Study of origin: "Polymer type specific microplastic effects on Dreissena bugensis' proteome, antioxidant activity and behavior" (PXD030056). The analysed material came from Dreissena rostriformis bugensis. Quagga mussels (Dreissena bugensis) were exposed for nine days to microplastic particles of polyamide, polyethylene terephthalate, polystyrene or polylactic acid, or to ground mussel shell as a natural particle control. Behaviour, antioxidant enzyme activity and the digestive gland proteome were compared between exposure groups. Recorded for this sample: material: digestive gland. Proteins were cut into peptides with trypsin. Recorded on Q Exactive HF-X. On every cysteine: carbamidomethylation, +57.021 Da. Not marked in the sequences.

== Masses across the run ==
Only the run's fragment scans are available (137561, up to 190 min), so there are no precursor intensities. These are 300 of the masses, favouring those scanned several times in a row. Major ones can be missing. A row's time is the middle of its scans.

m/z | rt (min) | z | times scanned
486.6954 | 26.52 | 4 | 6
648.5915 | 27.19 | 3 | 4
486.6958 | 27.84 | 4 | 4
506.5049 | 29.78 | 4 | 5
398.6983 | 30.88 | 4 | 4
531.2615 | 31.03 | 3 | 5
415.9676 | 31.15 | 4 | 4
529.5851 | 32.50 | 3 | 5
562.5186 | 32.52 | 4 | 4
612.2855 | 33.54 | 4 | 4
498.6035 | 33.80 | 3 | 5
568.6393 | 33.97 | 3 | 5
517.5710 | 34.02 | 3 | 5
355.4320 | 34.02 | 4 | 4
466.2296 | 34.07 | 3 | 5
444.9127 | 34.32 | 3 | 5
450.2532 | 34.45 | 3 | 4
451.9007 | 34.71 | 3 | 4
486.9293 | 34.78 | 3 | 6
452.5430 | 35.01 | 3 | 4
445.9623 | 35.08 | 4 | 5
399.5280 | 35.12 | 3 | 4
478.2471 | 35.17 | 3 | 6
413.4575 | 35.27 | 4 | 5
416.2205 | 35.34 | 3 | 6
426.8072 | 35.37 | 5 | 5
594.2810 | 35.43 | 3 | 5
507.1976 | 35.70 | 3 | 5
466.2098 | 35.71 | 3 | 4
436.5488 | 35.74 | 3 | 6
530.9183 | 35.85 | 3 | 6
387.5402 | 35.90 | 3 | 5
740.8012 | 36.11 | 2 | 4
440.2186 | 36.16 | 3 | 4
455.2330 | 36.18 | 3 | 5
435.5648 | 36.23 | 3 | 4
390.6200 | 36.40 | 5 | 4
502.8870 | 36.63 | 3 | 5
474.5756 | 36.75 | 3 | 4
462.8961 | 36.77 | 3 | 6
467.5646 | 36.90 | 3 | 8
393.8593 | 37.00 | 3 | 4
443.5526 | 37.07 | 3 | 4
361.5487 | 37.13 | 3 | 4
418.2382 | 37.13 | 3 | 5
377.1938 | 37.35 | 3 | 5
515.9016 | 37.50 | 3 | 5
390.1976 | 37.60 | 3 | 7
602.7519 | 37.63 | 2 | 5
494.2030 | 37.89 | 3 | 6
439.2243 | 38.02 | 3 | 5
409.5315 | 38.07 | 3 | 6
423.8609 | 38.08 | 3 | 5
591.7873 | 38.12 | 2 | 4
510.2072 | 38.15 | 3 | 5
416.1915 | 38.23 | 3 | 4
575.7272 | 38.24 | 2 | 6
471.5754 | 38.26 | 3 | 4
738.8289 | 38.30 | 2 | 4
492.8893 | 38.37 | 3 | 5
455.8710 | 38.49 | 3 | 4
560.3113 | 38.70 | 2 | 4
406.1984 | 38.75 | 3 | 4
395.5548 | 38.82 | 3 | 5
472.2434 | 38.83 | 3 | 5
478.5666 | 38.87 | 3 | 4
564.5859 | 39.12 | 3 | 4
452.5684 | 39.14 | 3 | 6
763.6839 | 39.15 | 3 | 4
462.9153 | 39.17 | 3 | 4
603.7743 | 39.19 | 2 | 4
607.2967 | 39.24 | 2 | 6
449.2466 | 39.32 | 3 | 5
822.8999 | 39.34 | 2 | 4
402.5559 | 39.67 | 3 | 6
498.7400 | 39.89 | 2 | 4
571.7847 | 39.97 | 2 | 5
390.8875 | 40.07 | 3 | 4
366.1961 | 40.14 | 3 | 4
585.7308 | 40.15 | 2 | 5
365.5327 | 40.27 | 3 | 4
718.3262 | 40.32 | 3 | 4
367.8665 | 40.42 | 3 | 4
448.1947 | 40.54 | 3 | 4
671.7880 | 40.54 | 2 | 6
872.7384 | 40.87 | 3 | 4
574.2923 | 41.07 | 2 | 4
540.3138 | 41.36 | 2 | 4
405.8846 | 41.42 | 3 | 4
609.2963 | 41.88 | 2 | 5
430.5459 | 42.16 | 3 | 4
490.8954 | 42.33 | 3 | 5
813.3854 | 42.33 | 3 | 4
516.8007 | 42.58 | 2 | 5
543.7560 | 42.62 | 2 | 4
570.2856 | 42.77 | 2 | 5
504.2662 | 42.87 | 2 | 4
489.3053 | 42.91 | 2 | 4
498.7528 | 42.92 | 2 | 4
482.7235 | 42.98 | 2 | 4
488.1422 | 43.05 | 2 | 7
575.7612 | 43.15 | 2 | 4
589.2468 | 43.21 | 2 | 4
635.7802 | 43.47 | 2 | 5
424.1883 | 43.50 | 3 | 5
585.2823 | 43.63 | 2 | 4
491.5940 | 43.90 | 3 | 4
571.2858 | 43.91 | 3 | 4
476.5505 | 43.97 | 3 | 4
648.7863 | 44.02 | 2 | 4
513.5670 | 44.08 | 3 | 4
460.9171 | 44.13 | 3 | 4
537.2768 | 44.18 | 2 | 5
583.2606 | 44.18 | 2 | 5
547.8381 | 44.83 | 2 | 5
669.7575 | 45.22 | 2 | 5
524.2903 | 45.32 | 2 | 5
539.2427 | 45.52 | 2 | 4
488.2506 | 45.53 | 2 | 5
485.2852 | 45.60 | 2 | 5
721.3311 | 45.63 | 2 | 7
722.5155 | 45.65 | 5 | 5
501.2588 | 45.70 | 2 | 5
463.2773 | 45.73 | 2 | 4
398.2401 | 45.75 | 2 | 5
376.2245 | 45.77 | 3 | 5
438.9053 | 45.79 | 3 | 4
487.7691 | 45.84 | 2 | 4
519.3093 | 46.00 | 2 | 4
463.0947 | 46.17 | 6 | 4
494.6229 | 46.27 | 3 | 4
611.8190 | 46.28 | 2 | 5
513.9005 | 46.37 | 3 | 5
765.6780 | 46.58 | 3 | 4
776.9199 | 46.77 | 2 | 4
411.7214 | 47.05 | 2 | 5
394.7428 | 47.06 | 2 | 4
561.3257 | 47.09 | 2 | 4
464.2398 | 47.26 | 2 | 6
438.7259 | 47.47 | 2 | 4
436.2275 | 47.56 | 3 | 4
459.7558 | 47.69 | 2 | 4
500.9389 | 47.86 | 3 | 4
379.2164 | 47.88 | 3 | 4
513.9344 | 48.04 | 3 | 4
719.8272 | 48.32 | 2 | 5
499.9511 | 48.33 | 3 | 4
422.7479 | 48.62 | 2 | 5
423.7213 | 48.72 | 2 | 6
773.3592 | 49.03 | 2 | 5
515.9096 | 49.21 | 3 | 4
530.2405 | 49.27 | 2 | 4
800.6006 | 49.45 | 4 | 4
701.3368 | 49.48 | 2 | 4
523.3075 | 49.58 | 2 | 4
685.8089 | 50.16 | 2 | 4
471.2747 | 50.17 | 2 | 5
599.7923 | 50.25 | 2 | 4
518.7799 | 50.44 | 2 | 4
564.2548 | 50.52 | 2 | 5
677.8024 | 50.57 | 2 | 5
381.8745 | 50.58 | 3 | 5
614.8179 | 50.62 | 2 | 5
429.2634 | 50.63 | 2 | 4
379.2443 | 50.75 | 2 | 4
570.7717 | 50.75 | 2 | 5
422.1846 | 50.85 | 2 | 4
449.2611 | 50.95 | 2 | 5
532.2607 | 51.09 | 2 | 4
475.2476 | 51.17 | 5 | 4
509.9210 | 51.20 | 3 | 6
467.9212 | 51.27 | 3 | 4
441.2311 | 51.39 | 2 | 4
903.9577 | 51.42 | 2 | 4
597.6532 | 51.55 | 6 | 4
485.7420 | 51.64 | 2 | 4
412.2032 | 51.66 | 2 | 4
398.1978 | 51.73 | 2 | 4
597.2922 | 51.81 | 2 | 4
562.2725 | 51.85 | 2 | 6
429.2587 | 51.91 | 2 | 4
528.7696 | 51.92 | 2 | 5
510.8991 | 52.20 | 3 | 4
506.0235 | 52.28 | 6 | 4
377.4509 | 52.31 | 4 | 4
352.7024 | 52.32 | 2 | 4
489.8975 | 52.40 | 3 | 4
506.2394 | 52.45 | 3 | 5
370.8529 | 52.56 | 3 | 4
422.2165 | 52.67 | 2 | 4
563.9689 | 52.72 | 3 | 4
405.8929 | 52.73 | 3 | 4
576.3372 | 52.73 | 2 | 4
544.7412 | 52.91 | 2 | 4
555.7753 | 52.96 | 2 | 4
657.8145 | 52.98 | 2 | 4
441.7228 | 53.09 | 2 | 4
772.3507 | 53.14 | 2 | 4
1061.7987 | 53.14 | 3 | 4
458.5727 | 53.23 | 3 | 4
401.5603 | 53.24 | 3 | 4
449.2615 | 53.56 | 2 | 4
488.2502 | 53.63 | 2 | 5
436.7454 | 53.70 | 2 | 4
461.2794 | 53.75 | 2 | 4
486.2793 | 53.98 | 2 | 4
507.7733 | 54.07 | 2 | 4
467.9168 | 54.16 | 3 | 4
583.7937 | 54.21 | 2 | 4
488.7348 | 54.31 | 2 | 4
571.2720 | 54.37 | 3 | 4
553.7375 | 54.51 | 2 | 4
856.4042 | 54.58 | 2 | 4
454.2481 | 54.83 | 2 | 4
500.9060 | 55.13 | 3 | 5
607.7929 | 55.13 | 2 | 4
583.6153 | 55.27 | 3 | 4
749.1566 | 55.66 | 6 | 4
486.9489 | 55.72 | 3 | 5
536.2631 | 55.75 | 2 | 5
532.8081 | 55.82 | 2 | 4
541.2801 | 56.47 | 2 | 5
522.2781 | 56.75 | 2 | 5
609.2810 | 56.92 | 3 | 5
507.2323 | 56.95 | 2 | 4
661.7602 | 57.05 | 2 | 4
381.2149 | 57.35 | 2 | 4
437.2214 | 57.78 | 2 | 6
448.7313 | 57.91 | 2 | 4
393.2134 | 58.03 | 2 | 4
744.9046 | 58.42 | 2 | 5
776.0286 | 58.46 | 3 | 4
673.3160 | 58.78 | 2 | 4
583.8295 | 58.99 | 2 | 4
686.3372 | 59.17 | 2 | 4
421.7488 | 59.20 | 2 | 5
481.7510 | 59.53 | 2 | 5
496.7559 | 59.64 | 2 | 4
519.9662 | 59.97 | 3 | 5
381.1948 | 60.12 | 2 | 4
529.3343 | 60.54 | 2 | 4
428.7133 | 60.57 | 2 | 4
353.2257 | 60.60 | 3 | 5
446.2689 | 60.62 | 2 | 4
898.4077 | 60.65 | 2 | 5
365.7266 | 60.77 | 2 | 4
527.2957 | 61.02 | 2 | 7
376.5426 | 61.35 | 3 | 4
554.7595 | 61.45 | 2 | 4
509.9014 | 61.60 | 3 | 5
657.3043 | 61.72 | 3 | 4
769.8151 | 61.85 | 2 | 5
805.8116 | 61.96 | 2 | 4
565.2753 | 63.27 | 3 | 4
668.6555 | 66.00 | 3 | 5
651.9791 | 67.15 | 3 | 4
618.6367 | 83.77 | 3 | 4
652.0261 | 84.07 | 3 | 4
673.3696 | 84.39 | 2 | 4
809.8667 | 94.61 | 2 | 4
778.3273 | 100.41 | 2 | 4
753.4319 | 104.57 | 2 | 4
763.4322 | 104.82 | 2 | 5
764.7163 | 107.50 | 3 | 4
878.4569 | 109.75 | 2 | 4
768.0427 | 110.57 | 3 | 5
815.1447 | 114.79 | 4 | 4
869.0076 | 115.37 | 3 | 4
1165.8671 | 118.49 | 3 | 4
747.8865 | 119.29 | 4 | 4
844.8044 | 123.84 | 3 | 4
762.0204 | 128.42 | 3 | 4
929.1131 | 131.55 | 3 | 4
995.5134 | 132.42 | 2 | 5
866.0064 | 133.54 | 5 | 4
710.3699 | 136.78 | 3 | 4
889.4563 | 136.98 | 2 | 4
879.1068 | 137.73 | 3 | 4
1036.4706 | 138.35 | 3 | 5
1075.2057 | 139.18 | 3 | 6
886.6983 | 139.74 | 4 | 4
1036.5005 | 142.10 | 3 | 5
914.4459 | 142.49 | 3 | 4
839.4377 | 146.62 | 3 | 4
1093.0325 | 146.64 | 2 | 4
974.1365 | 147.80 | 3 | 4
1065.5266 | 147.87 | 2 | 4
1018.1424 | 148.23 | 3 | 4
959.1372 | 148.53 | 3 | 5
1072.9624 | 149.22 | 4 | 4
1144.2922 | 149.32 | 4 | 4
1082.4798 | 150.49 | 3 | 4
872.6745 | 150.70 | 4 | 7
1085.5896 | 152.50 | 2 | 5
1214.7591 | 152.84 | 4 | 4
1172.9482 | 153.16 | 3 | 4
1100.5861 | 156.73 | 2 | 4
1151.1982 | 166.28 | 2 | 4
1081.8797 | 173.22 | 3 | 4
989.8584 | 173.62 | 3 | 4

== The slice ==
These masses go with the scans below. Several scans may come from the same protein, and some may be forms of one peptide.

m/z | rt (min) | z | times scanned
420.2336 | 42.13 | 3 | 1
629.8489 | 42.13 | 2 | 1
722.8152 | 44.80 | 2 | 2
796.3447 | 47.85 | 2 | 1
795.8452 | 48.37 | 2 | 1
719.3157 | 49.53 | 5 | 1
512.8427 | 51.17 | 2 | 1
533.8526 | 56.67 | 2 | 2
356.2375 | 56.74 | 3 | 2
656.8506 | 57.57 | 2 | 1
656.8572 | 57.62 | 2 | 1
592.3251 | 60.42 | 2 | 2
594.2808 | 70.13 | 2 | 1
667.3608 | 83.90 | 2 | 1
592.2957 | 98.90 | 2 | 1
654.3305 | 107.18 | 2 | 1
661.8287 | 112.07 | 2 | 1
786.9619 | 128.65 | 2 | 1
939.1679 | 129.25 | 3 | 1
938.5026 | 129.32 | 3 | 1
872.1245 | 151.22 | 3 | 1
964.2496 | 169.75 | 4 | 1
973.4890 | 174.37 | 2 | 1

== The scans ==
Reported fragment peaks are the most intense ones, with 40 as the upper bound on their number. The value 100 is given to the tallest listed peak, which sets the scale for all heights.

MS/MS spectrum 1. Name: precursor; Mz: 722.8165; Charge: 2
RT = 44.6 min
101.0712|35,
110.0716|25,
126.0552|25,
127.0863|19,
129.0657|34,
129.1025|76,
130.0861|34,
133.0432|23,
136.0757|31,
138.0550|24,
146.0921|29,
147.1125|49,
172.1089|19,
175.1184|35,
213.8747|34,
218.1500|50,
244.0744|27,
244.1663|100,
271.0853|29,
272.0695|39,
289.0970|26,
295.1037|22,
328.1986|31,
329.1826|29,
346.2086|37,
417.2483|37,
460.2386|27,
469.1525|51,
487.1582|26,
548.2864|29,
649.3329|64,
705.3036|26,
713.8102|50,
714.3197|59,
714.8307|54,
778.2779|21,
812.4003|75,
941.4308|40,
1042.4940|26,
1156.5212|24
Putative IDs: {"QCNTEYTMAQAK": 0.99}
From: JmjC domain-containing protein (DPMN_049571, A0A9D4HKK2, Dreissena polymorpha)
What each peak is: 101.0712 (a1); 129.1025 (y1-H2O); 130.0861 (y1-NH3); 133.0432 (imm C(cam)); 136.0757 (imm Y); 147.1125 (y1); 218.1500 (y2); 271.0853 (b2-H2O); 272.0695 (b2-NH3); 289.0970 (b2); 328.1986 (y3-H2O); 329.1826 (y3-NH3); 346.2086 (y3); 417.2483 (y4); 487.1582 (b4-NH3); 548.2864 (y5); 649.3329 (y6); 713.8102 (precursor-H2O²⁺); 778.2779 (b6-H2O); 812.4003 (y7); 941.4308 (y8); 1042.4940 (y9); 1156.5212 (y10)

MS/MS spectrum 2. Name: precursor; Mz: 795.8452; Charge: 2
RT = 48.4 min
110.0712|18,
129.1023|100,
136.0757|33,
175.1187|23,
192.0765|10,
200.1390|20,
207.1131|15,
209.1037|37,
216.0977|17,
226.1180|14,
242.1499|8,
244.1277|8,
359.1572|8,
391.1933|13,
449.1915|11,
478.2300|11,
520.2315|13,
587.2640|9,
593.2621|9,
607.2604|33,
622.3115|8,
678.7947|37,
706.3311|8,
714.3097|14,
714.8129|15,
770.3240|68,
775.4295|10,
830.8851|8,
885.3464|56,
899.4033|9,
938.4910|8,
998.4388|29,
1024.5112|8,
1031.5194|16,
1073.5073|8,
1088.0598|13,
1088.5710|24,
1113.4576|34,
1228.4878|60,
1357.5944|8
Putative IDs: {"YAKDDLDYSACNR": 0.99}
From: JmjC domain-containing protein (DPMN_049571, A0A9D4HKK2, Dreissena polymorpha)
What each peak is: 136.0757 (imm Y); 175.1187 (y1); 200.1390 (int. AK); 207.1131 (a2); 244.1277 (int. KD); 359.1572 (int. KDD); 449.1915 (y3); 478.2300 (b4); 520.2315 (y4); 593.2621 (b5); 607.2604 (y5); 678.7947 (y11²⁺); 706.3311 (b6); 714.3097 (y12²⁺); 714.8129 (y12²⁺+i); 770.3240 (y6); 885.3464 (y7); 998.4388 (y8); 1113.4576 (y9); 1228.4878 (y10)

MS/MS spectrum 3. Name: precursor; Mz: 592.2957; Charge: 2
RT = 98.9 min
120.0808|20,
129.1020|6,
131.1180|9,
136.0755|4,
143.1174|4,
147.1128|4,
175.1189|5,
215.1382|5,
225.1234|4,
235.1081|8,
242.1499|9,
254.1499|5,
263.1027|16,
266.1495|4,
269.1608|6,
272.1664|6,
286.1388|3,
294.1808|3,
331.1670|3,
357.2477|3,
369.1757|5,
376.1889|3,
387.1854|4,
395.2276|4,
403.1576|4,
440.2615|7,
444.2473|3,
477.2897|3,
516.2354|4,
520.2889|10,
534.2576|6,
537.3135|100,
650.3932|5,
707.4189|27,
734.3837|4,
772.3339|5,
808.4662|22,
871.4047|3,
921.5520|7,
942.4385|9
Putative IDs: {"LQAVDMMTFK": 0.99}
From: JmjC domain-containing protein (DPMN_049571, A0A9D4HKK2, Dreissena polymorpha)
What each peak is: 120.0808 (imm F); 129.1020 (y1-H2O); 147.1128 (y1); 225.1234 (b2-NH3); 242.1499 (b2); 294.1808 (y2); 395.2276 (y3); 772.3339 (y6); 871.4047 (y7); 942.4385 (y8)
Probable second peptide in the scan: FDLTGIPPAPR, 2+, precursor 592.33. Ions: 175.1189 (y1); 263.1027 (b2); 376.1889 (b3); 440.2615 (y4); 534.2576 (b5); 537.3135 (y5); 650.3932 (y6); 707.4189 (y7); 808.4662 (y8); 921.5520 (y9)

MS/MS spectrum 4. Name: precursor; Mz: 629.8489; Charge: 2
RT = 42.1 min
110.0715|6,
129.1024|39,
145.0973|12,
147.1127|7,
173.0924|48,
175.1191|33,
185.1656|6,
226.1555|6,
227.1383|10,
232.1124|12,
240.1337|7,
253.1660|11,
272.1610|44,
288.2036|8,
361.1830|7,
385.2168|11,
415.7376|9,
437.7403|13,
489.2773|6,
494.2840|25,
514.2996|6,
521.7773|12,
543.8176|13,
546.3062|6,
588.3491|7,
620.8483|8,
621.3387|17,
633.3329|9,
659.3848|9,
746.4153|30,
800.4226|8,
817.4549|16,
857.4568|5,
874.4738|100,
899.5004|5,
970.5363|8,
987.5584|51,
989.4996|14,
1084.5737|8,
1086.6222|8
Putative IDs: {"IRDQLSSVANR": 0.99}
From: COMM domain-containing protein (DPMN_012794, A0A9D4N7P6, Dreissena polymorpha)
What each peak is: 175.1191 (y1); 253.1660 (b2-NH3); 385.2168 (b3); 437.7403 (y8²⁺); 546.3062 (y5); 620.8483 (precursor-H2O²⁺); 621.3387 (precursor-NH3²⁺); 633.3329 (y6); 746.4153 (y7); 800.4226 (b7); 857.4568 (y8-NH3); 874.4738 (y8); 899.5004 (b8); 970.5363 (b9); 989.4996 (y9); 1084.5737 (b10)
Probable second peptide in the scan: TAVLGASAVKGER, 2+, precursor 629.86. Ions: 173.0924 (b2); 272.1610 (b3); 361.1830 (y3); 489.2773 (y4); 588.3491 (y5); 659.3848 (y6); 817.4549 (y8); 987.5584 (y10); 1086.6222 (y11)

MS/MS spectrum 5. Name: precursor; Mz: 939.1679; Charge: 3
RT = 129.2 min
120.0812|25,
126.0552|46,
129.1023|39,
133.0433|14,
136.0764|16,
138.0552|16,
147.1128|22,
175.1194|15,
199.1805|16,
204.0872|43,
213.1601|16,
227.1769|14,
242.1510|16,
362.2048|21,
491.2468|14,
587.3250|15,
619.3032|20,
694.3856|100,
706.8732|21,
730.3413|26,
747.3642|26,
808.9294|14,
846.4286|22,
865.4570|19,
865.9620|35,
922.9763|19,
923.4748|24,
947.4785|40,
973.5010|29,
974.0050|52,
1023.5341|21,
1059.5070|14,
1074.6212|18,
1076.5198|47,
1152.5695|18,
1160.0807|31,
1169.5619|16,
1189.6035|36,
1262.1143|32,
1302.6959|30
Putative IDs: {"AKGTLNELLTNQEVLIETVQQENTK picked at isotope +2": 0.90}
From: Biogenesis of lysosome-related organelles complex 1 subunit 6 (DPMN_032860, A0A9D4M2Q1, Dreissena polymorpha)
What each peak is: 129.1023 (y1-H2O); 147.1128 (y1); 362.2048 (y3); 491.2468 (y4); 619.3032 (y5); 706.8732 (b13²⁺); 730.3413 (y6-NH3); 747.3642 (y6); 846.4286 (y7); 947.4785 (y8); 1059.5070 (y9-NH3); 1076.5198 (y9); 1189.6035 (y10); 1302.6959 (y11)

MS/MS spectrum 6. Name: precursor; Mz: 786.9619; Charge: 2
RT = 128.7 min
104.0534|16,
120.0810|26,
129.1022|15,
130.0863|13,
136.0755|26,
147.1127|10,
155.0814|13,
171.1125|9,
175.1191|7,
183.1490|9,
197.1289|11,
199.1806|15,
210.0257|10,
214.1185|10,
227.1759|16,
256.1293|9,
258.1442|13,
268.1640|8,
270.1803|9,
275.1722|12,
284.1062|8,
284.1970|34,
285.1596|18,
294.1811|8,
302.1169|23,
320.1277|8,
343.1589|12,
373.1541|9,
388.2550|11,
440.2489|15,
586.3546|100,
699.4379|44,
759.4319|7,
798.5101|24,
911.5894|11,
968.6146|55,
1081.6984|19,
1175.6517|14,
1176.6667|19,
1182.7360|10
Putative IDs: {"MSTATLGLVLPTLQK": 0.90}
From: Biogenesis of lysosome-related organelles complex 1 subunit 6 (DPMN_032860, A0A9D4M2Q1, Dreissena polymorpha)
What each peak is: 104.0534 (imm M); 129.1022 (y1-H2O); 130.0863 (y1-NH3); 147.1127 (y1); 171.1125 (int. LG); 258.1442 (y2-NH3); 270.1803 (int. GLV); 275.1722 (y2); 284.1970 (int. LGL); 302.1169 (b3-H2O); 320.1277 (b3); 373.1541 (b4-H2O); 388.2550 (y3); 440.2489 (int. PTLQ); 586.3546 (y5); 699.4379 (y6); 798.5101 (y7); 911.5894 (y8); 968.6146 (y9); 1081.6984 (y10); 1182.7360 (y11)

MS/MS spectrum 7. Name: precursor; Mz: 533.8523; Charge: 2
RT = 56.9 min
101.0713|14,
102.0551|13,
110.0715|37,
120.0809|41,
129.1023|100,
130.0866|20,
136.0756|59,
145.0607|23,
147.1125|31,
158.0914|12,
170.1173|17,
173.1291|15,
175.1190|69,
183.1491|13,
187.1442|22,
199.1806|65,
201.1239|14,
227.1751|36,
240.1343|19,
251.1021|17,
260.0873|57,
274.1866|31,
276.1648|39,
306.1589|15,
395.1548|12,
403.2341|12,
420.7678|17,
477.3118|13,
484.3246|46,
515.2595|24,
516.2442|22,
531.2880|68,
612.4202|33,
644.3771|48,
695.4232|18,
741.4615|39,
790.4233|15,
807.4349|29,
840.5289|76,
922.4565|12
Putative IDs: {"IIVEKPVLR": 0.98}
From: Uncharacterized protein (DPMN_007256, A0A9D4MY60, Dreissena polymorpha)
What each peak is: 102.0551 (imm E); 158.0914 (y1-NH3); 175.1190 (y1); 199.1806 (a2); 227.1751 (b2); 420.7678 (y7²⁺); 477.3118 (y8²⁺); 484.3246 (y4); 612.4202 (y5); 741.4615 (y6); 840.5289 (y7)
Probable second peptide in the scan: SGDYIQEVR, 2+, precursor 533.76. Ions: 145.0607 (b2); 260.0873 (b3); 274.1866 (y2); 531.2880 (y4); 644.3771 (y5); 807.4349 (y6); 922.4565 (y7)

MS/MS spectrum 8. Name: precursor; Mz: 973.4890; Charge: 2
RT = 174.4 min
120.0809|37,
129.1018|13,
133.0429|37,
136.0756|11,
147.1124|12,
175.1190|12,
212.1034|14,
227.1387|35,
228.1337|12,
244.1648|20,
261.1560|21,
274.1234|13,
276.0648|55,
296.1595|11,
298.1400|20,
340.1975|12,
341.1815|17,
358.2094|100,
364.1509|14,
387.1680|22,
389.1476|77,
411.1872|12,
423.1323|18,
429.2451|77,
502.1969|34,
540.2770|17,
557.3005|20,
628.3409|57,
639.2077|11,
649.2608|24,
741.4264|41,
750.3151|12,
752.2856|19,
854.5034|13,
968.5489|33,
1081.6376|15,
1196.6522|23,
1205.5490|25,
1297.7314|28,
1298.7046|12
Putative IDs: {"(ac)-ALCDFTDINLLAQAPNK": 0.99}
From: COMM domain-containing protein (DPMN_012794, A0A9D4N7P6, Dreissena polymorpha)
What each peak is: 120.0809 (imm F); 129.1018 (y1-H2O); 133.0429 (imm C(cam)); 147.1124 (y1); 212.1034 (int. PN); 227.1387 (b2); 228.1337 (int. IN); 261.1560 (y2); 274.1234 (int. LC); 276.0648 (int. CD); 340.1975 (y3-H2O); 341.1815 (y3-NH3); 358.2094 (y3); 364.1509 (int. DFT); 387.1680 (b3); 389.1476 (int. LCD); 423.1323 (int. CDF); 429.2451 (y4); 502.1969 (b4); 540.2770 (y5-NH3); 557.3005 (y5); 628.3409 (y6); 649.2608 (b5); 741.4264 (y7); 750.3151 (b6); 854.5034 (y8); 968.5489 (y9); 1081.6376 (y10); 1196.6522 (y11); 1205.5490 (b10)

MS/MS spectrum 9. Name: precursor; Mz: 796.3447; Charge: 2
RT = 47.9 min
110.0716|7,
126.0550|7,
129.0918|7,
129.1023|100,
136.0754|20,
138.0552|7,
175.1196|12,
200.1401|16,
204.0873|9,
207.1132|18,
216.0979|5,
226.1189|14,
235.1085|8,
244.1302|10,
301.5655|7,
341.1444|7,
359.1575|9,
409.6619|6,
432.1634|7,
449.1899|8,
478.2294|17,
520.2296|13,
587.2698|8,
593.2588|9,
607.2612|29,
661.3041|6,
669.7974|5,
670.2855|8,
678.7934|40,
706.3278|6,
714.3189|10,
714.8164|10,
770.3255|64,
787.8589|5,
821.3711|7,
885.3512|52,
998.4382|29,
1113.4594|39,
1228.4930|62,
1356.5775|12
Putative IDs: {"YAKDDLDYSACNR picked at isotope +1": 0.99}
From: JmjC domain-containing protein (DPMN_049571, A0A9D4HKK2, Dreissena polymorpha)
What each peak is: 136.0754 (imm Y); 175.1196 (y1); 200.1401 (int. AK); 207.1132 (a2); 235.1085 (b2); 244.1302 (int. KD); 359.1575 (int. KDD); 432.1634 (y3-NH3); 449.1899 (y3); 478.2294 (b4); 520.2296 (y4); 593.2588 (b5); 607.2612 (y5); 669.7974 (y11-H2O²⁺); 670.2855 (y11-NH3²⁺); 678.7934 (y11²⁺); 706.3278 (b6); 714.3189 (y12²⁺); 714.8164 (y12²⁺+i); 770.3255 (y6); 821.3711 (b7); 885.3512 (y7); 998.4382 (y8); 1113.4594 (y9); 1228.4930 (y10); 1356.5775 (y11)

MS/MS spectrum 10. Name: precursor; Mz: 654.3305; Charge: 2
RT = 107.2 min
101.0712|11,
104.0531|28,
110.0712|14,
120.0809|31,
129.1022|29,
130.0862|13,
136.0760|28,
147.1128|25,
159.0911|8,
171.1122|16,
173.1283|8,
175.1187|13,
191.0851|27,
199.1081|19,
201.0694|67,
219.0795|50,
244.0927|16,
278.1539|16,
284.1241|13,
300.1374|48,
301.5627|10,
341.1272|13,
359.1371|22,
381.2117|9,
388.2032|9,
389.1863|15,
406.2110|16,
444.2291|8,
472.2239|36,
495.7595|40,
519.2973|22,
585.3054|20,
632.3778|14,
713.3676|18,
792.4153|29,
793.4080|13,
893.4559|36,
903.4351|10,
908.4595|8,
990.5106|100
Putative IDs: {"MSVPTCLLQMK": 0.99}
From: COMM domain-containing protein (DPMN_012794, A0A9D4N7P6, Dreissena polymorpha)
What each peak is: 101.0712 (imm Q); 104.0531 (imm M); 129.1022 (y1-H2O); 130.0862 (y1-NH3); 147.1128 (y1); 171.1122 (int. PT-CO); 191.0851 (a2); 199.1081 (int. PT); 201.0694 (b2-H2O); 219.0795 (b2); 278.1539 (y2); 300.1374 (b3-H2O); 341.1272 (int. PTC-H2O); 359.1371 (int. PTC); 388.2032 (y3-H2O); 389.1863 (y3-NH3); 406.2110 (y3); 472.2239 (int. PTCL); 495.7595 (y8²⁺); 519.2973 (y4); 585.3054 (int. PTCLL); 632.3778 (y5); 713.3676 (int. PTCLLQ); 792.4153 (y6); 893.4559 (y7); 990.5106 (y8)

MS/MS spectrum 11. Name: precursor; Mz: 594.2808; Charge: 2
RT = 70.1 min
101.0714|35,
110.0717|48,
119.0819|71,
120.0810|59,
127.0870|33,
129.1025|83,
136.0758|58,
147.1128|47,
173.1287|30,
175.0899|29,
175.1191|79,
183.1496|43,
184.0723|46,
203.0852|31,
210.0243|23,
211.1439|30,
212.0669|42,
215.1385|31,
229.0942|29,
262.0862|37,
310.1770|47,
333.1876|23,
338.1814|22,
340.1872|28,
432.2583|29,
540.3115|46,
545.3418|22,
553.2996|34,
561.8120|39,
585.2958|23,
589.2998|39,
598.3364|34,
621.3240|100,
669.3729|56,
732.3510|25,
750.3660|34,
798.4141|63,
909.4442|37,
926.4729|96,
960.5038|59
Putative IDs: {"TCQEAFLYR": 0.99}
From: COMM domain-containing protein (DPMN_012794, A0A9D4N7P6, Dreissena polymorpha)
What each peak is: 101.0714 (imm Q); 120.0810 (imm F); 136.0758 (imm Y); 175.1191 (y1); 262.0862 (b2); 338.1814 (y2); 598.3364 (y4); 669.3729 (y5); 798.4141 (y6); 909.4442 (y7-NH3); 926.4729 (y7)

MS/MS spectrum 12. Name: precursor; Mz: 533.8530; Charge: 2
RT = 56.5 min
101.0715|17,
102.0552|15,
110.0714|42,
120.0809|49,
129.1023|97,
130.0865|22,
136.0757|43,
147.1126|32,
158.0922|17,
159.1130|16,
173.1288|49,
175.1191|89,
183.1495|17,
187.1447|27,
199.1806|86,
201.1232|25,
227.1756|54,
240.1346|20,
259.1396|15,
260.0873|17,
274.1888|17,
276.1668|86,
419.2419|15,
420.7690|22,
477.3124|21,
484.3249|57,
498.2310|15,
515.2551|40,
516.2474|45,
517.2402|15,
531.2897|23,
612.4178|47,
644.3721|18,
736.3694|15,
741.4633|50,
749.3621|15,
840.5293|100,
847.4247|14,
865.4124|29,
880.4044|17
Same precursor as scan 7 and at about the same time. Recurring here: scan 7's b2, y1, y4, y5, y6, y7, y7²⁺ and y8²⁺.
Putative IDs: {"IIVEKPVLR": 0.98}
From: Uncharacterized protein (DPMN_007256, A0A9D4MY60, Dreissena polymorpha)
What each peak is: 102.0552 (imm E); 158.0922 (y1-NH3); 175.1191 (y1); 199.1806 (a2); 227.1756 (b2); 420.7690 (y7²⁺); 477.3124 (y8²⁺); 484.3249 (y4); 612.4178 (y5); 741.4633 (y6); 840.5293 (y7)

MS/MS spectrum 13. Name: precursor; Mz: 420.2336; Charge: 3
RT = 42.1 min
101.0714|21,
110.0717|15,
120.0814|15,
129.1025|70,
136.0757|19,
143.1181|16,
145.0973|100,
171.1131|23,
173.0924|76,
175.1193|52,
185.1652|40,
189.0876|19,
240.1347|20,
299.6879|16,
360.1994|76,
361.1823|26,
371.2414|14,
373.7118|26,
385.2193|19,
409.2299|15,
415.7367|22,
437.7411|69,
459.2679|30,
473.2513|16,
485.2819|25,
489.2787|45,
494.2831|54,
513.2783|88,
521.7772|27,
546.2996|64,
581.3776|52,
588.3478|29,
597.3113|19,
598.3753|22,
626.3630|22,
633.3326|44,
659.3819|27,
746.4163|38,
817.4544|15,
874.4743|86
The same neutral mass as scan 4, in a different charge state and at about the same time. Shared peaks include that scan's b3, y1, y5, y6, y7, y8 and y8²⁺.
Putative IDs: {"IRDQLSSVANR": 0.99}
From: COMM domain-containing protein (DPMN_012794, A0A9D4N7P6, Dreissena polymorpha)
What each peak is: 101.0714 (imm Q); 143.1181 (int. VA-CO); 171.1131 (int. VA); 175.1193 (y1); 360.1994 (y3); 373.7118 (y7²⁺); 385.2193 (b3); 437.7411 (y8²⁺); 459.2679 (y4); 485.2819 (a4); 513.2783 (b4); 546.2996 (y5); 626.3630 (b5); 633.3326 (y6); 746.4163 (y7); 874.4743 (y8)
Probable second peptide in the scan: TAVLGASAVKGER, 3+, precursor 420.24. Ions: 173.0924 (b2); 361.1823 (y3); 489.2787 (y4); 588.3478 (y5); 659.3819 (y6); 817.4544 (y8)

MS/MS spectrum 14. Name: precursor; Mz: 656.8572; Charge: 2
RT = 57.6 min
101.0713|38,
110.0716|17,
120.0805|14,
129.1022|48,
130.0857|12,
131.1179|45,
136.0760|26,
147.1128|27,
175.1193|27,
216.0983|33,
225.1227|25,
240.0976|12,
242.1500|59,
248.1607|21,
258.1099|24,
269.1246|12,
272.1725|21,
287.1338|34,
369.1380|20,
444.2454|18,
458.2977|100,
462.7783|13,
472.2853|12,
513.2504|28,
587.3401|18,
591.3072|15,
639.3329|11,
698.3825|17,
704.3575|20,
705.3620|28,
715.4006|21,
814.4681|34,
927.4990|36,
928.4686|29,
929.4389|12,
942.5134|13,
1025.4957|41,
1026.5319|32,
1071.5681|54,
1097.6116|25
Putative IDs: {"SQAVNNQVSLPR": 0.90}
From: COMM domain-containing protein (DPMN_012794, A0A9D4N7P6, Dreissena polymorpha)
What each peak is: 101.0713 (imm Q); 175.1193 (y1); 216.0983 (b2); 269.1246 (b3-H2O); 272.1725 (y2); 287.1338 (b3); 472.2853 (y4); 927.4990 (y8); 1097.6116 (y10)

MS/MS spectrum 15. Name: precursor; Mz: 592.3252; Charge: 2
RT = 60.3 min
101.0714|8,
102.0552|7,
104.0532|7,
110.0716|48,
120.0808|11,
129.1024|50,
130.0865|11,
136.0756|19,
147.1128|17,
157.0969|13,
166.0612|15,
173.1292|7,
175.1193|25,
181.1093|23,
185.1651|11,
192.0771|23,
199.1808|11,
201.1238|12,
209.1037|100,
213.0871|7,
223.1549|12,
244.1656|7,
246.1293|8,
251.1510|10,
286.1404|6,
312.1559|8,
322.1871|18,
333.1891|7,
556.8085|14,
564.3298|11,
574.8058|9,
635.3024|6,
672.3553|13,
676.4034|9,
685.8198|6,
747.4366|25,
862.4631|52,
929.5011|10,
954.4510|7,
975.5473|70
Putative IDs: {"HALDMVKELK": 0.35, "AHLDMVKELK": 0.10, "AHLRGCLQTK": 0.05}
From: Uncharacterized protein (DPMN_135601, A0A9D4G1W0, Dreissena polymorpha), if the peptide is right
What each peak is for the first candidate: 102.0552 (imm E); 104.0532 (imm M); 110.0716 (imm H); 129.1024 (y1-H2O); 130.0865 (y1-NH3); 147.1128 (y1); 181.1093 (a2); 209.1037 (b2); 322.1871 (b3); 747.4366 (y6); 862.4631 (y7); 975.5473 (y8)

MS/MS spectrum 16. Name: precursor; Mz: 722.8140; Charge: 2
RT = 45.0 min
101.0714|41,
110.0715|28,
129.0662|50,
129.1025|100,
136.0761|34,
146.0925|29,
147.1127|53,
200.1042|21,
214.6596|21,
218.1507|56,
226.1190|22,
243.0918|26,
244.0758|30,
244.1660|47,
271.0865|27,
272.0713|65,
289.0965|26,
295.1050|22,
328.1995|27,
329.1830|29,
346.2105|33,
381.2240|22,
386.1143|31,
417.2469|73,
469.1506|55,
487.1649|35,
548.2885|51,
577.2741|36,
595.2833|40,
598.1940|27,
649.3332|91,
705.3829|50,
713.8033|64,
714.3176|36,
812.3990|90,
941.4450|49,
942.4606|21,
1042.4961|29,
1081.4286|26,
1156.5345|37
Same precursor as scan 1 and at about the same time. Shared peaks include scan 1's y3, y4, y5, y6, y7, y8, y9 and y10.
Putative IDs: {"QCNTEYTMAQAK": 0.99}
From: JmjC domain-containing protein (DPMN_049571, A0A9D4HKK2, Dreissena polymorpha)
What each peak is: 101.0714 (a1); 129.1025 (y1-H2O); 136.0761 (imm Y); 147.1127 (y1); 200.1042 (int. AQ); 218.1507 (y2); 271.0865 (b2-H2O); 272.0713 (b2-NH3); 289.0965 (b2); 328.1995 (y3-H2O); 329.1830 (y3-NH3); 346.2105 (y3); 386.1143 (b3-NH3); 417.2469 (y4); 487.1649 (b4-NH3); 548.2885 (y5); 649.3332 (y6); 713.8033 (precursor-H2O²⁺); 812.3990 (y7); 941.4450 (y8); 1042.4961 (y9); 1156.5345 (y10)

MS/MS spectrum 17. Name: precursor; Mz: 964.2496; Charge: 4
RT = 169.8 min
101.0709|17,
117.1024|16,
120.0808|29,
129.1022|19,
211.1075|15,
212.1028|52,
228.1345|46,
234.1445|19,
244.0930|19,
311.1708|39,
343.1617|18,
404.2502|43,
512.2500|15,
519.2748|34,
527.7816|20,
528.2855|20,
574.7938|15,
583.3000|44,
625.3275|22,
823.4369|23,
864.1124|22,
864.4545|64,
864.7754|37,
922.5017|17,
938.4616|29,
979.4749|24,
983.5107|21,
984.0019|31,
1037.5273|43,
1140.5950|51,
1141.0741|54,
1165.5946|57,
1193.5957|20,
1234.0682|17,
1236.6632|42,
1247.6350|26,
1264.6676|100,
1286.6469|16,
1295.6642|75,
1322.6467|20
Putative IDs: {"VQDNPLRVDQVPNVSNISVELSKETLDTMLDGLSK": 0.90}
From: COMM domain-containing protein (DPMN_012794, A0A9D4N7P6, Dreissena polymorpha)
What each peak is: 101.0709 (imm Q); 129.1022 (y1-H2O); 211.1075 (b2-NH3); 212.1028 (int. NP); 228.1345 (b2); 234.1445 (y2); 244.0930 (int. QD); 311.1708 (int. VPN); 343.1617 (b3); 404.2502 (y4); 519.2748 (y5); 574.7938 (b10-NH3²⁺); 583.3000 (b10²⁺); 625.3275 (int. PNVSNI); 823.4369 (b7); 864.1124 (y24³⁺); 864.4545 (y8); 922.5017 (b8); 979.4749 (y9); 983.5107 (y18²⁺); 1037.5273 (b9); 1140.5950 (y21²⁺); 1165.5946 (b10); 1193.5957 (y11); 1236.6632 (a11); 1247.6350 (b11-NH3); 1264.6676 (b11); 1286.6469 (y24-H2O²⁺); 1295.6642 (y24²⁺); 1322.6467 (y12)

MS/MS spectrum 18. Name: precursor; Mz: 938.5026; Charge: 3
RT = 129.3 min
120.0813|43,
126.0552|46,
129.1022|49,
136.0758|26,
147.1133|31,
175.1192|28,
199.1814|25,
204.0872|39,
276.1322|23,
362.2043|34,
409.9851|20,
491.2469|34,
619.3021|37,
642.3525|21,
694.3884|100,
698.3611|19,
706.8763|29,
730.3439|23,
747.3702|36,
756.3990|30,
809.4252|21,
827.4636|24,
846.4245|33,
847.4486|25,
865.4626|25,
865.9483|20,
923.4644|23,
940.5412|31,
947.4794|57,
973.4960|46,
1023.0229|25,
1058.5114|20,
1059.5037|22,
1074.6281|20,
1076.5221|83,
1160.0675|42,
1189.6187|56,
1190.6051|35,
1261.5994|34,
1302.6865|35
Putative IDs: {"AKGTLNELLTNQEVLIETVQQENTK": 0.99}
From: Biogenesis of lysosome-related organelles complex 1 subunit 6 (DPMN_032860, A0A9D4M2Q1, Dreissena polymorpha)
What each peak is: 129.1022 (y1-H2O); 147.1133 (y1); 362.2043 (y3); 491.2469 (y4); 619.3021 (y5); 642.3525 (b12²⁺); 698.3611 (b13-NH3²⁺); 706.8763 (b13²⁺); 730.3439 (y6-NH3); 747.3702 (y6); 756.3990 (b14²⁺); 827.4636 (b8); 846.4245 (y7); 940.5412 (b9); 947.4794 (y8); 1058.5114 (y9-H2O); 1059.5037 (y9-NH3); 1076.5221 (y9); 1189.6187 (y10); 1302.6865 (y11)

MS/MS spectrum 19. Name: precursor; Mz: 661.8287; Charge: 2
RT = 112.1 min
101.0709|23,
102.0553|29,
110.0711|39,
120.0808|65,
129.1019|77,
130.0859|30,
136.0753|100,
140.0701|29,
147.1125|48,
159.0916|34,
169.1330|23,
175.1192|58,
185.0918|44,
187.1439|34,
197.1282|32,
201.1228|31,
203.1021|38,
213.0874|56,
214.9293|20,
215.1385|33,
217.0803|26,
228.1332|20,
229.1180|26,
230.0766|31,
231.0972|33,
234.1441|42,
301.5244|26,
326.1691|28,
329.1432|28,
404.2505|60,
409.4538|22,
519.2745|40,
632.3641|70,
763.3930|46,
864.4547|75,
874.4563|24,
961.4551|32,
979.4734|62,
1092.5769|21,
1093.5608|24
Against scan 17, the neutral mass is about 2531.33 Da lighter. Shared peaks include that scan's y2, y4, y5, y8 and y9.
Putative IDs: {"ETLDTMLDGLSK": 0.99}
From: COMM domain-containing protein (DPMN_012794, A0A9D4N7P6, Dreissena polymorpha)
What each peak is: 102.0553 (a1); 129.1019 (y1-H2O); 130.0859 (y1-NH3); 147.1125 (y1); 187.1439 (int. TL-CO); 197.1282 (int. TL-H2O); 201.1228 (int. LS); 203.1021 (a2); 213.0874 (b2-H2O); 215.1385 (int. TL); 217.0803 (int. DT); 229.1180 (int. LD); 231.0972 (b2); 234.1441 (y2); 326.1691 (b3-H2O); 404.2505 (y4); 519.2745 (y5); 632.3641 (y6); 763.3930 (y7); 864.4547 (y8); 961.4551 (y9-H2O); 979.4734 (y9); 1092.5769 (y10)

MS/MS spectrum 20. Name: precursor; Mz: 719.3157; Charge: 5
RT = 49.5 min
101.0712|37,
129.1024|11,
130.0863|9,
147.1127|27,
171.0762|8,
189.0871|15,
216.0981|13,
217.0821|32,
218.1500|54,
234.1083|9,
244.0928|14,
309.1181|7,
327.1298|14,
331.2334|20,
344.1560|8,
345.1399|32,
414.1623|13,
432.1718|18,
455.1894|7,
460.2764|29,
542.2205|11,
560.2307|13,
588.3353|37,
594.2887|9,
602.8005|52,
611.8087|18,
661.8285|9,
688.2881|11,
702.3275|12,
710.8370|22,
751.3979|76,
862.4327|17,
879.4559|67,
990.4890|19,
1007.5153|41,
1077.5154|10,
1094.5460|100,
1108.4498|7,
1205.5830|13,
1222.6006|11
Putative IDs: unidentified

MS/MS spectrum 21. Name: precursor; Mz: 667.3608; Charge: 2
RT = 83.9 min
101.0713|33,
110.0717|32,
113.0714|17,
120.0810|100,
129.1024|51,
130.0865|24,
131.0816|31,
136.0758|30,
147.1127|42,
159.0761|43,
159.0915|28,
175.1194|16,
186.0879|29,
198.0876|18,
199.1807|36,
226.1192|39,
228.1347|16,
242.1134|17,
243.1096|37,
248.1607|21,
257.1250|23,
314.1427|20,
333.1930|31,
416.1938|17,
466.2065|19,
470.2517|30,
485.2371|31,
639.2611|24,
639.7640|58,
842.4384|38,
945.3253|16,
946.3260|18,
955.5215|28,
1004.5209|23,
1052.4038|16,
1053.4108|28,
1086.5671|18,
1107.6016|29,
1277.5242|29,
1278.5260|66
Putative IDs: {"RLDELSQLMTK": 0.85}
From: Uncharacterized protein (DPMN_097321, A0A9D4LCS1, Dreissena polymorpha)
What each peak is: 101.0713 (imm Q); 129.1024 (y1-H2O); 130.0865 (y1-NH3); 147.1127 (y1); 248.1607 (y2); 842.4384 (b7); 955.5215 (b8); 1086.5671 (b9)

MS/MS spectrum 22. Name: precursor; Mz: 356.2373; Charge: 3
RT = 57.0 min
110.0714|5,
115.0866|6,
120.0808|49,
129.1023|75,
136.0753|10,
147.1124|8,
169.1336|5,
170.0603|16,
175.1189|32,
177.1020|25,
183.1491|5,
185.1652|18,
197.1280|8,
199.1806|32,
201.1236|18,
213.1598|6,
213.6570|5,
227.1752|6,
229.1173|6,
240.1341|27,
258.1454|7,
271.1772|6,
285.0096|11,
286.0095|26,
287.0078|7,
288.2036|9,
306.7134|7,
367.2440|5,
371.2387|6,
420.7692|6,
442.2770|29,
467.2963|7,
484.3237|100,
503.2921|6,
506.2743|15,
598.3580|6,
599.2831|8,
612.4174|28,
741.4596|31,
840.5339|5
The same neutral mass as scan 7, in a different charge state and at about the same time. Recurring here: scan 7's b2, y1, y4, y5, y6, y7 and y7²⁺.
Putative IDs: {"IIVEKPVLR": 0.99}
From: Uncharacterized protein (DPMN_007256, A0A9D4MY60, Dreissena polymorpha)
What each peak is: 169.1336 (int. PV-CO); 175.1189 (y1); 185.1652 (int. IV-CO); 197.1280 (int. PV); 199.1806 (a2); 201.1236 (int. VE-CO); 213.1598 (int. IV); 227.1752 (b2); 229.1173 (int. VE); 240.1341 (int. EK-H2O); 258.1454 (int. EK); 271.1772 (y2-NH3); 288.2036 (y2); 306.7134 (y5²⁺); 371.2387 (y6²⁺); 420.7692 (y7²⁺); 467.2963 (y4-NH3); 484.3237 (y4); 612.4174 (y5); 741.4596 (y6); 840.5339 (y7)

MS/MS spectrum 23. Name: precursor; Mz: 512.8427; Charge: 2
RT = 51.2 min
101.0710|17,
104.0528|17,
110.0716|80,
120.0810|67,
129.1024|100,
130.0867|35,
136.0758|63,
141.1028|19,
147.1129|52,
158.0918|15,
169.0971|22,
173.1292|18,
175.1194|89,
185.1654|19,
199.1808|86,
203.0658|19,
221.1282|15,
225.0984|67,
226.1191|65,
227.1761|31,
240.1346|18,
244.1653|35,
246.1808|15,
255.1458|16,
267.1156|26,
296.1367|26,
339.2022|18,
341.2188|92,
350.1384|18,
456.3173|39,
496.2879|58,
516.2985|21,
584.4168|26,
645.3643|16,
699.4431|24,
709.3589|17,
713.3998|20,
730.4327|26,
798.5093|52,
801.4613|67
Putative IDs: {"IIVDKPIVK": 0.98}
From: Uncharacterized protein (DPMN_007256, A0A9D4MY60, Dreissena polymorpha)
What each peak is: 129.1024 (y1-H2O); 130.0867 (y1-NH3); 147.1129 (y1); 199.1808 (a2); 227.1761 (b2); 246.1808 (y2); 341.2188 (y6-H2O²⁺); 456.3173 (y4); 584.4168 (y5); 699.4431 (y6); 798.5093 (y7)

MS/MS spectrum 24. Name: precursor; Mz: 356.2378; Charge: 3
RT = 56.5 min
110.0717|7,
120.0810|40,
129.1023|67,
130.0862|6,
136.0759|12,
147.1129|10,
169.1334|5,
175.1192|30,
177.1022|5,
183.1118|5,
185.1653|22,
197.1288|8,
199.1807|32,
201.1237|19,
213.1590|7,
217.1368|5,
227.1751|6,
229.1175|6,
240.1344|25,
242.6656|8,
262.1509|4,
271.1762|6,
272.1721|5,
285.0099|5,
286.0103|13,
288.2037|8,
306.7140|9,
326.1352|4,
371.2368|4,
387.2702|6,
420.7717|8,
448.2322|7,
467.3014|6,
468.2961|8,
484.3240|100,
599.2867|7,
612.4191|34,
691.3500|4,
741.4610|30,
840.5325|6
Same neutral mass as scan 12, at another charge and at about the same time. Shared peaks include that scan's b2, y1, y4, y5, y6, y7 and y7²⁺.
Putative IDs: {"IIVEKPVLR": 0.99}
From: Uncharacterized protein (DPMN_007256, A0A9D4MY60, Dreissena polymorpha)
What each peak is: 169.1334 (int. PV-CO); 175.1192 (y1); 185.1653 (int. IV-CO); 197.1288 (int. PV); 199.1807 (a2); 201.1237 (int. VE-CO); 213.1590 (int. IV); 227.1751 (b2); 229.1175 (int. VE); 242.6656 (y4²⁺); 271.1762 (y2-NH3); 288.2037 (y2); 306.7140 (y5²⁺); 371.2368 (y6²⁺); 387.2702 (y3); 420.7717 (y7²⁺); 467.3014 (y4-NH3); 484.3240 (y4); 612.4191 (y5); 741.4610 (y6); 840.5325 (y7)

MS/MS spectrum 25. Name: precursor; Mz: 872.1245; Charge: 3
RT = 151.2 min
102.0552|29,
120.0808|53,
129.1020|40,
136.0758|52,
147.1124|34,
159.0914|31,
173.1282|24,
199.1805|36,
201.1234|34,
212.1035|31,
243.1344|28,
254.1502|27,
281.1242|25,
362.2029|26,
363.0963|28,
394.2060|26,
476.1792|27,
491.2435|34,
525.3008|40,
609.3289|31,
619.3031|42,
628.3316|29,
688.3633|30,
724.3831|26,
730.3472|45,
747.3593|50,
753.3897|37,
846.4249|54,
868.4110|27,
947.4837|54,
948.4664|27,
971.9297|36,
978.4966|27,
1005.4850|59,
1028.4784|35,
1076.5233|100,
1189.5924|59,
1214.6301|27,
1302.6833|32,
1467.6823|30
Against scan 18, this peptide measures about 199.13 Da lighter. Recurring here: that scan's y4, y5, y6, y7, y8, y9, y10 and y11. Moved by the same mass: that scan's b8 to 628.3316 (b6 here).
Putative IDs: {"GTLNELLTNQEVLIETVQQENTK": 0.99}
From: Biogenesis of lysosome-related organelles complex 1 subunit 6 (DPMN_032860, A0A9D4M2Q1, Dreissena polymorpha)
What each peak is: 102.0552 (imm E); 129.1020 (y1-H2O); 147.1124 (y1); 173.1282 (int. TV-CO); 201.1234 (int. TV); 243.1344 (int. EL); 254.1502 (b3-H2O); 362.2029 (y3); 491.2435 (y4); 619.3031 (y5); 628.3316 (b6); 724.3831 (b7-NH3); 730.3472 (y6-NH3); 747.3593 (y6); 846.4249 (y7); 947.4837 (y8); 1076.5233 (y9); 1189.5924 (y10); 1302.6833 (y11)

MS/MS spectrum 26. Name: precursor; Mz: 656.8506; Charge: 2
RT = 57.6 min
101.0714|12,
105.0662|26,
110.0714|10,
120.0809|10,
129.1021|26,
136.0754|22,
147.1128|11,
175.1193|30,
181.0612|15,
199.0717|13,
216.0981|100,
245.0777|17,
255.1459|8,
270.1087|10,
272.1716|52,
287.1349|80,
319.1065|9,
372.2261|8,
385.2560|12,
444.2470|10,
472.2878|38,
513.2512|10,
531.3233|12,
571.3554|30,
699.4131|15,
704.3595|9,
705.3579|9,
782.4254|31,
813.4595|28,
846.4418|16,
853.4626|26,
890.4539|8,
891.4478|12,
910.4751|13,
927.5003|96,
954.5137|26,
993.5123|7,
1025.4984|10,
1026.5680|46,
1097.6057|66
Same precursor as scan 14 and at about the same time. Recurring here: that scan's b2, b3, y1, y2, y4, y8 and y10.
Putative IDs: {"SQAVNNQVSLPR": 0.99}
From: COMM domain-containing protein (DPMN_012794, A0A9D4N7P6, Dreissena polymorpha)
What each peak is: 101.0714 (imm Q); 175.1193 (y1); 199.0717 (b2-NH3); 216.0981 (b2); 255.1459 (y2-NH3); 270.1087 (b3-NH3); 272.1716 (y2); 287.1349 (b3); 385.2560 (y3); 472.2878 (y4); 571.3554 (y5); 699.4131 (y6); 813.4595 (y7); 910.4751 (y8-NH3); 927.5003 (y8); 1026.5680 (y9); 1097.6057 (y10)

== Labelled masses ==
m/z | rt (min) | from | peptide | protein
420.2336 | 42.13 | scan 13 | IRDQLSSVANR | COMM domain-containing protein (A0A9D4N7P6)
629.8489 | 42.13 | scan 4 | IRDQLSSVANR | COMM domain-containing protein (A0A9D4N7P6)
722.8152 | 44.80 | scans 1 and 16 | QCNTEYTMAQAK | JmjC domain-containing protein (A0A9D4HKK2)
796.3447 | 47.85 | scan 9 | YAKDDLDYSACNR picked at isotope +1 | JmjC domain-containing protein (A0A9D4HKK2)
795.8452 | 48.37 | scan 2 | YAKDDLDYSACNR | JmjC domain-containing protein (A0A9D4HKK2)
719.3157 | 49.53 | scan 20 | unassigned | -
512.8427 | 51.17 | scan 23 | IIVDKPIVK | Uncharacterized protein (A0A9D4MY60)
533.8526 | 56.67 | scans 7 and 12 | IIVEKPVLR | Uncharacterized protein (A0A9D4MY60)
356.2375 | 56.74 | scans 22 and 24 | IIVEKPVLR | Uncharacterized protein (A0A9D4MY60)
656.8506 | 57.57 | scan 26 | SQAVNNQVSLPR | COMM domain-containing protein (A0A9D4N7P6)
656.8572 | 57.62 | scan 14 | SQAVNNQVSLPR | COMM domain-containing protein (A0A9D4N7P6)
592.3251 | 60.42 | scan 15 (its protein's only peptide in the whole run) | HALDMVKELK (only a guess) | Uncharacterized protein (A0A9D4G1W0), if the peptide is right (rests on one peptide)
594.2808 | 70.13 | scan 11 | TCQEAFLYR | COMM domain-containing protein (A0A9D4N7P6)
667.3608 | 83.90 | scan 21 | RLDELSQLMTK | Uncharacterized protein (A0A9D4LCS1)
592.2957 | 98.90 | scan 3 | LQAVDMMTFK | JmjC domain-containing protein (A0A9D4HKK2)
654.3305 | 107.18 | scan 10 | MSVPTCLLQMK | COMM domain-containing protein (A0A9D4N7P6)
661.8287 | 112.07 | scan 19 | ETLDTMLDGLSK | COMM domain-containing protein (A0A9D4N7P6)
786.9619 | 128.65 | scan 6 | MSTATLGLVLPTLQK | Biogenesis of lysosome-related organelles complex 1 subunit 6 (A0A9D4M2Q1)
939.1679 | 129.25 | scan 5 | AKGTLNELLTNQEVLIETVQQENTK picked at isotope +2 | Biogenesis of lysosome-related organelles complex 1 subunit 6 (A0A9D4M2Q1)
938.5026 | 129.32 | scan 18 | AKGTLNELLTNQEVLIETVQQENTK | Biogenesis of lysosome-related organelles complex 1 subunit 6 (A0A9D4M2Q1)
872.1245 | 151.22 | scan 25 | GTLNELLTNQEVLIETVQQENTK | Biogenesis of lysosome-related organelles complex 1 subunit 6 (A0A9D4M2Q1)
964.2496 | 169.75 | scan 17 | VQDNPLRVDQVPNVSNISVELSKETLDTMLDGLSK | COMM domain-containing protein (A0A9D4N7P6)
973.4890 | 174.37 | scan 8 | (ac)-ALCDFTDINLLAQAPNK | COMM domain-containing protein (A0A9D4N7P6)

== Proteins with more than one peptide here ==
- Scans 1, 2, 3, 9 and 16: 3 peptides of JmjC domain-containing protein (DPMN_049571, A0A9D4HKK2, Dreissena polymorpha). These scans cover residues 110-119 and 273-297 of its 376 residues.
- Scans 4, 8, 10, 11, 13, 14, 17, 19 and 26: 7 peptides of COMM domain-containing protein (DPMN_012794, A0A9D4N7P6, Dreissena polymorpha). These scans cover residues 2-18, 24-32, 110-121 and 141-197 of its 197 residues.
- Scans 5, 6, 18 and 25: 3 peptides of Biogenesis of lysosome-related organelles complex 1 subunit 6 (DPMN_032860, A0A9D4M2Q1, Dreissena polymorpha). These scans cover residues 79-118 of its 211 residues.
- Scans 7, 12, 22, 23 and 24: 2 peptides of Uncharacterized protein (DPMN_007256, A0A9D4MY60, Dreissena polymorpha). These scans cover residues 378-386 and 542-550 of its 750 residues.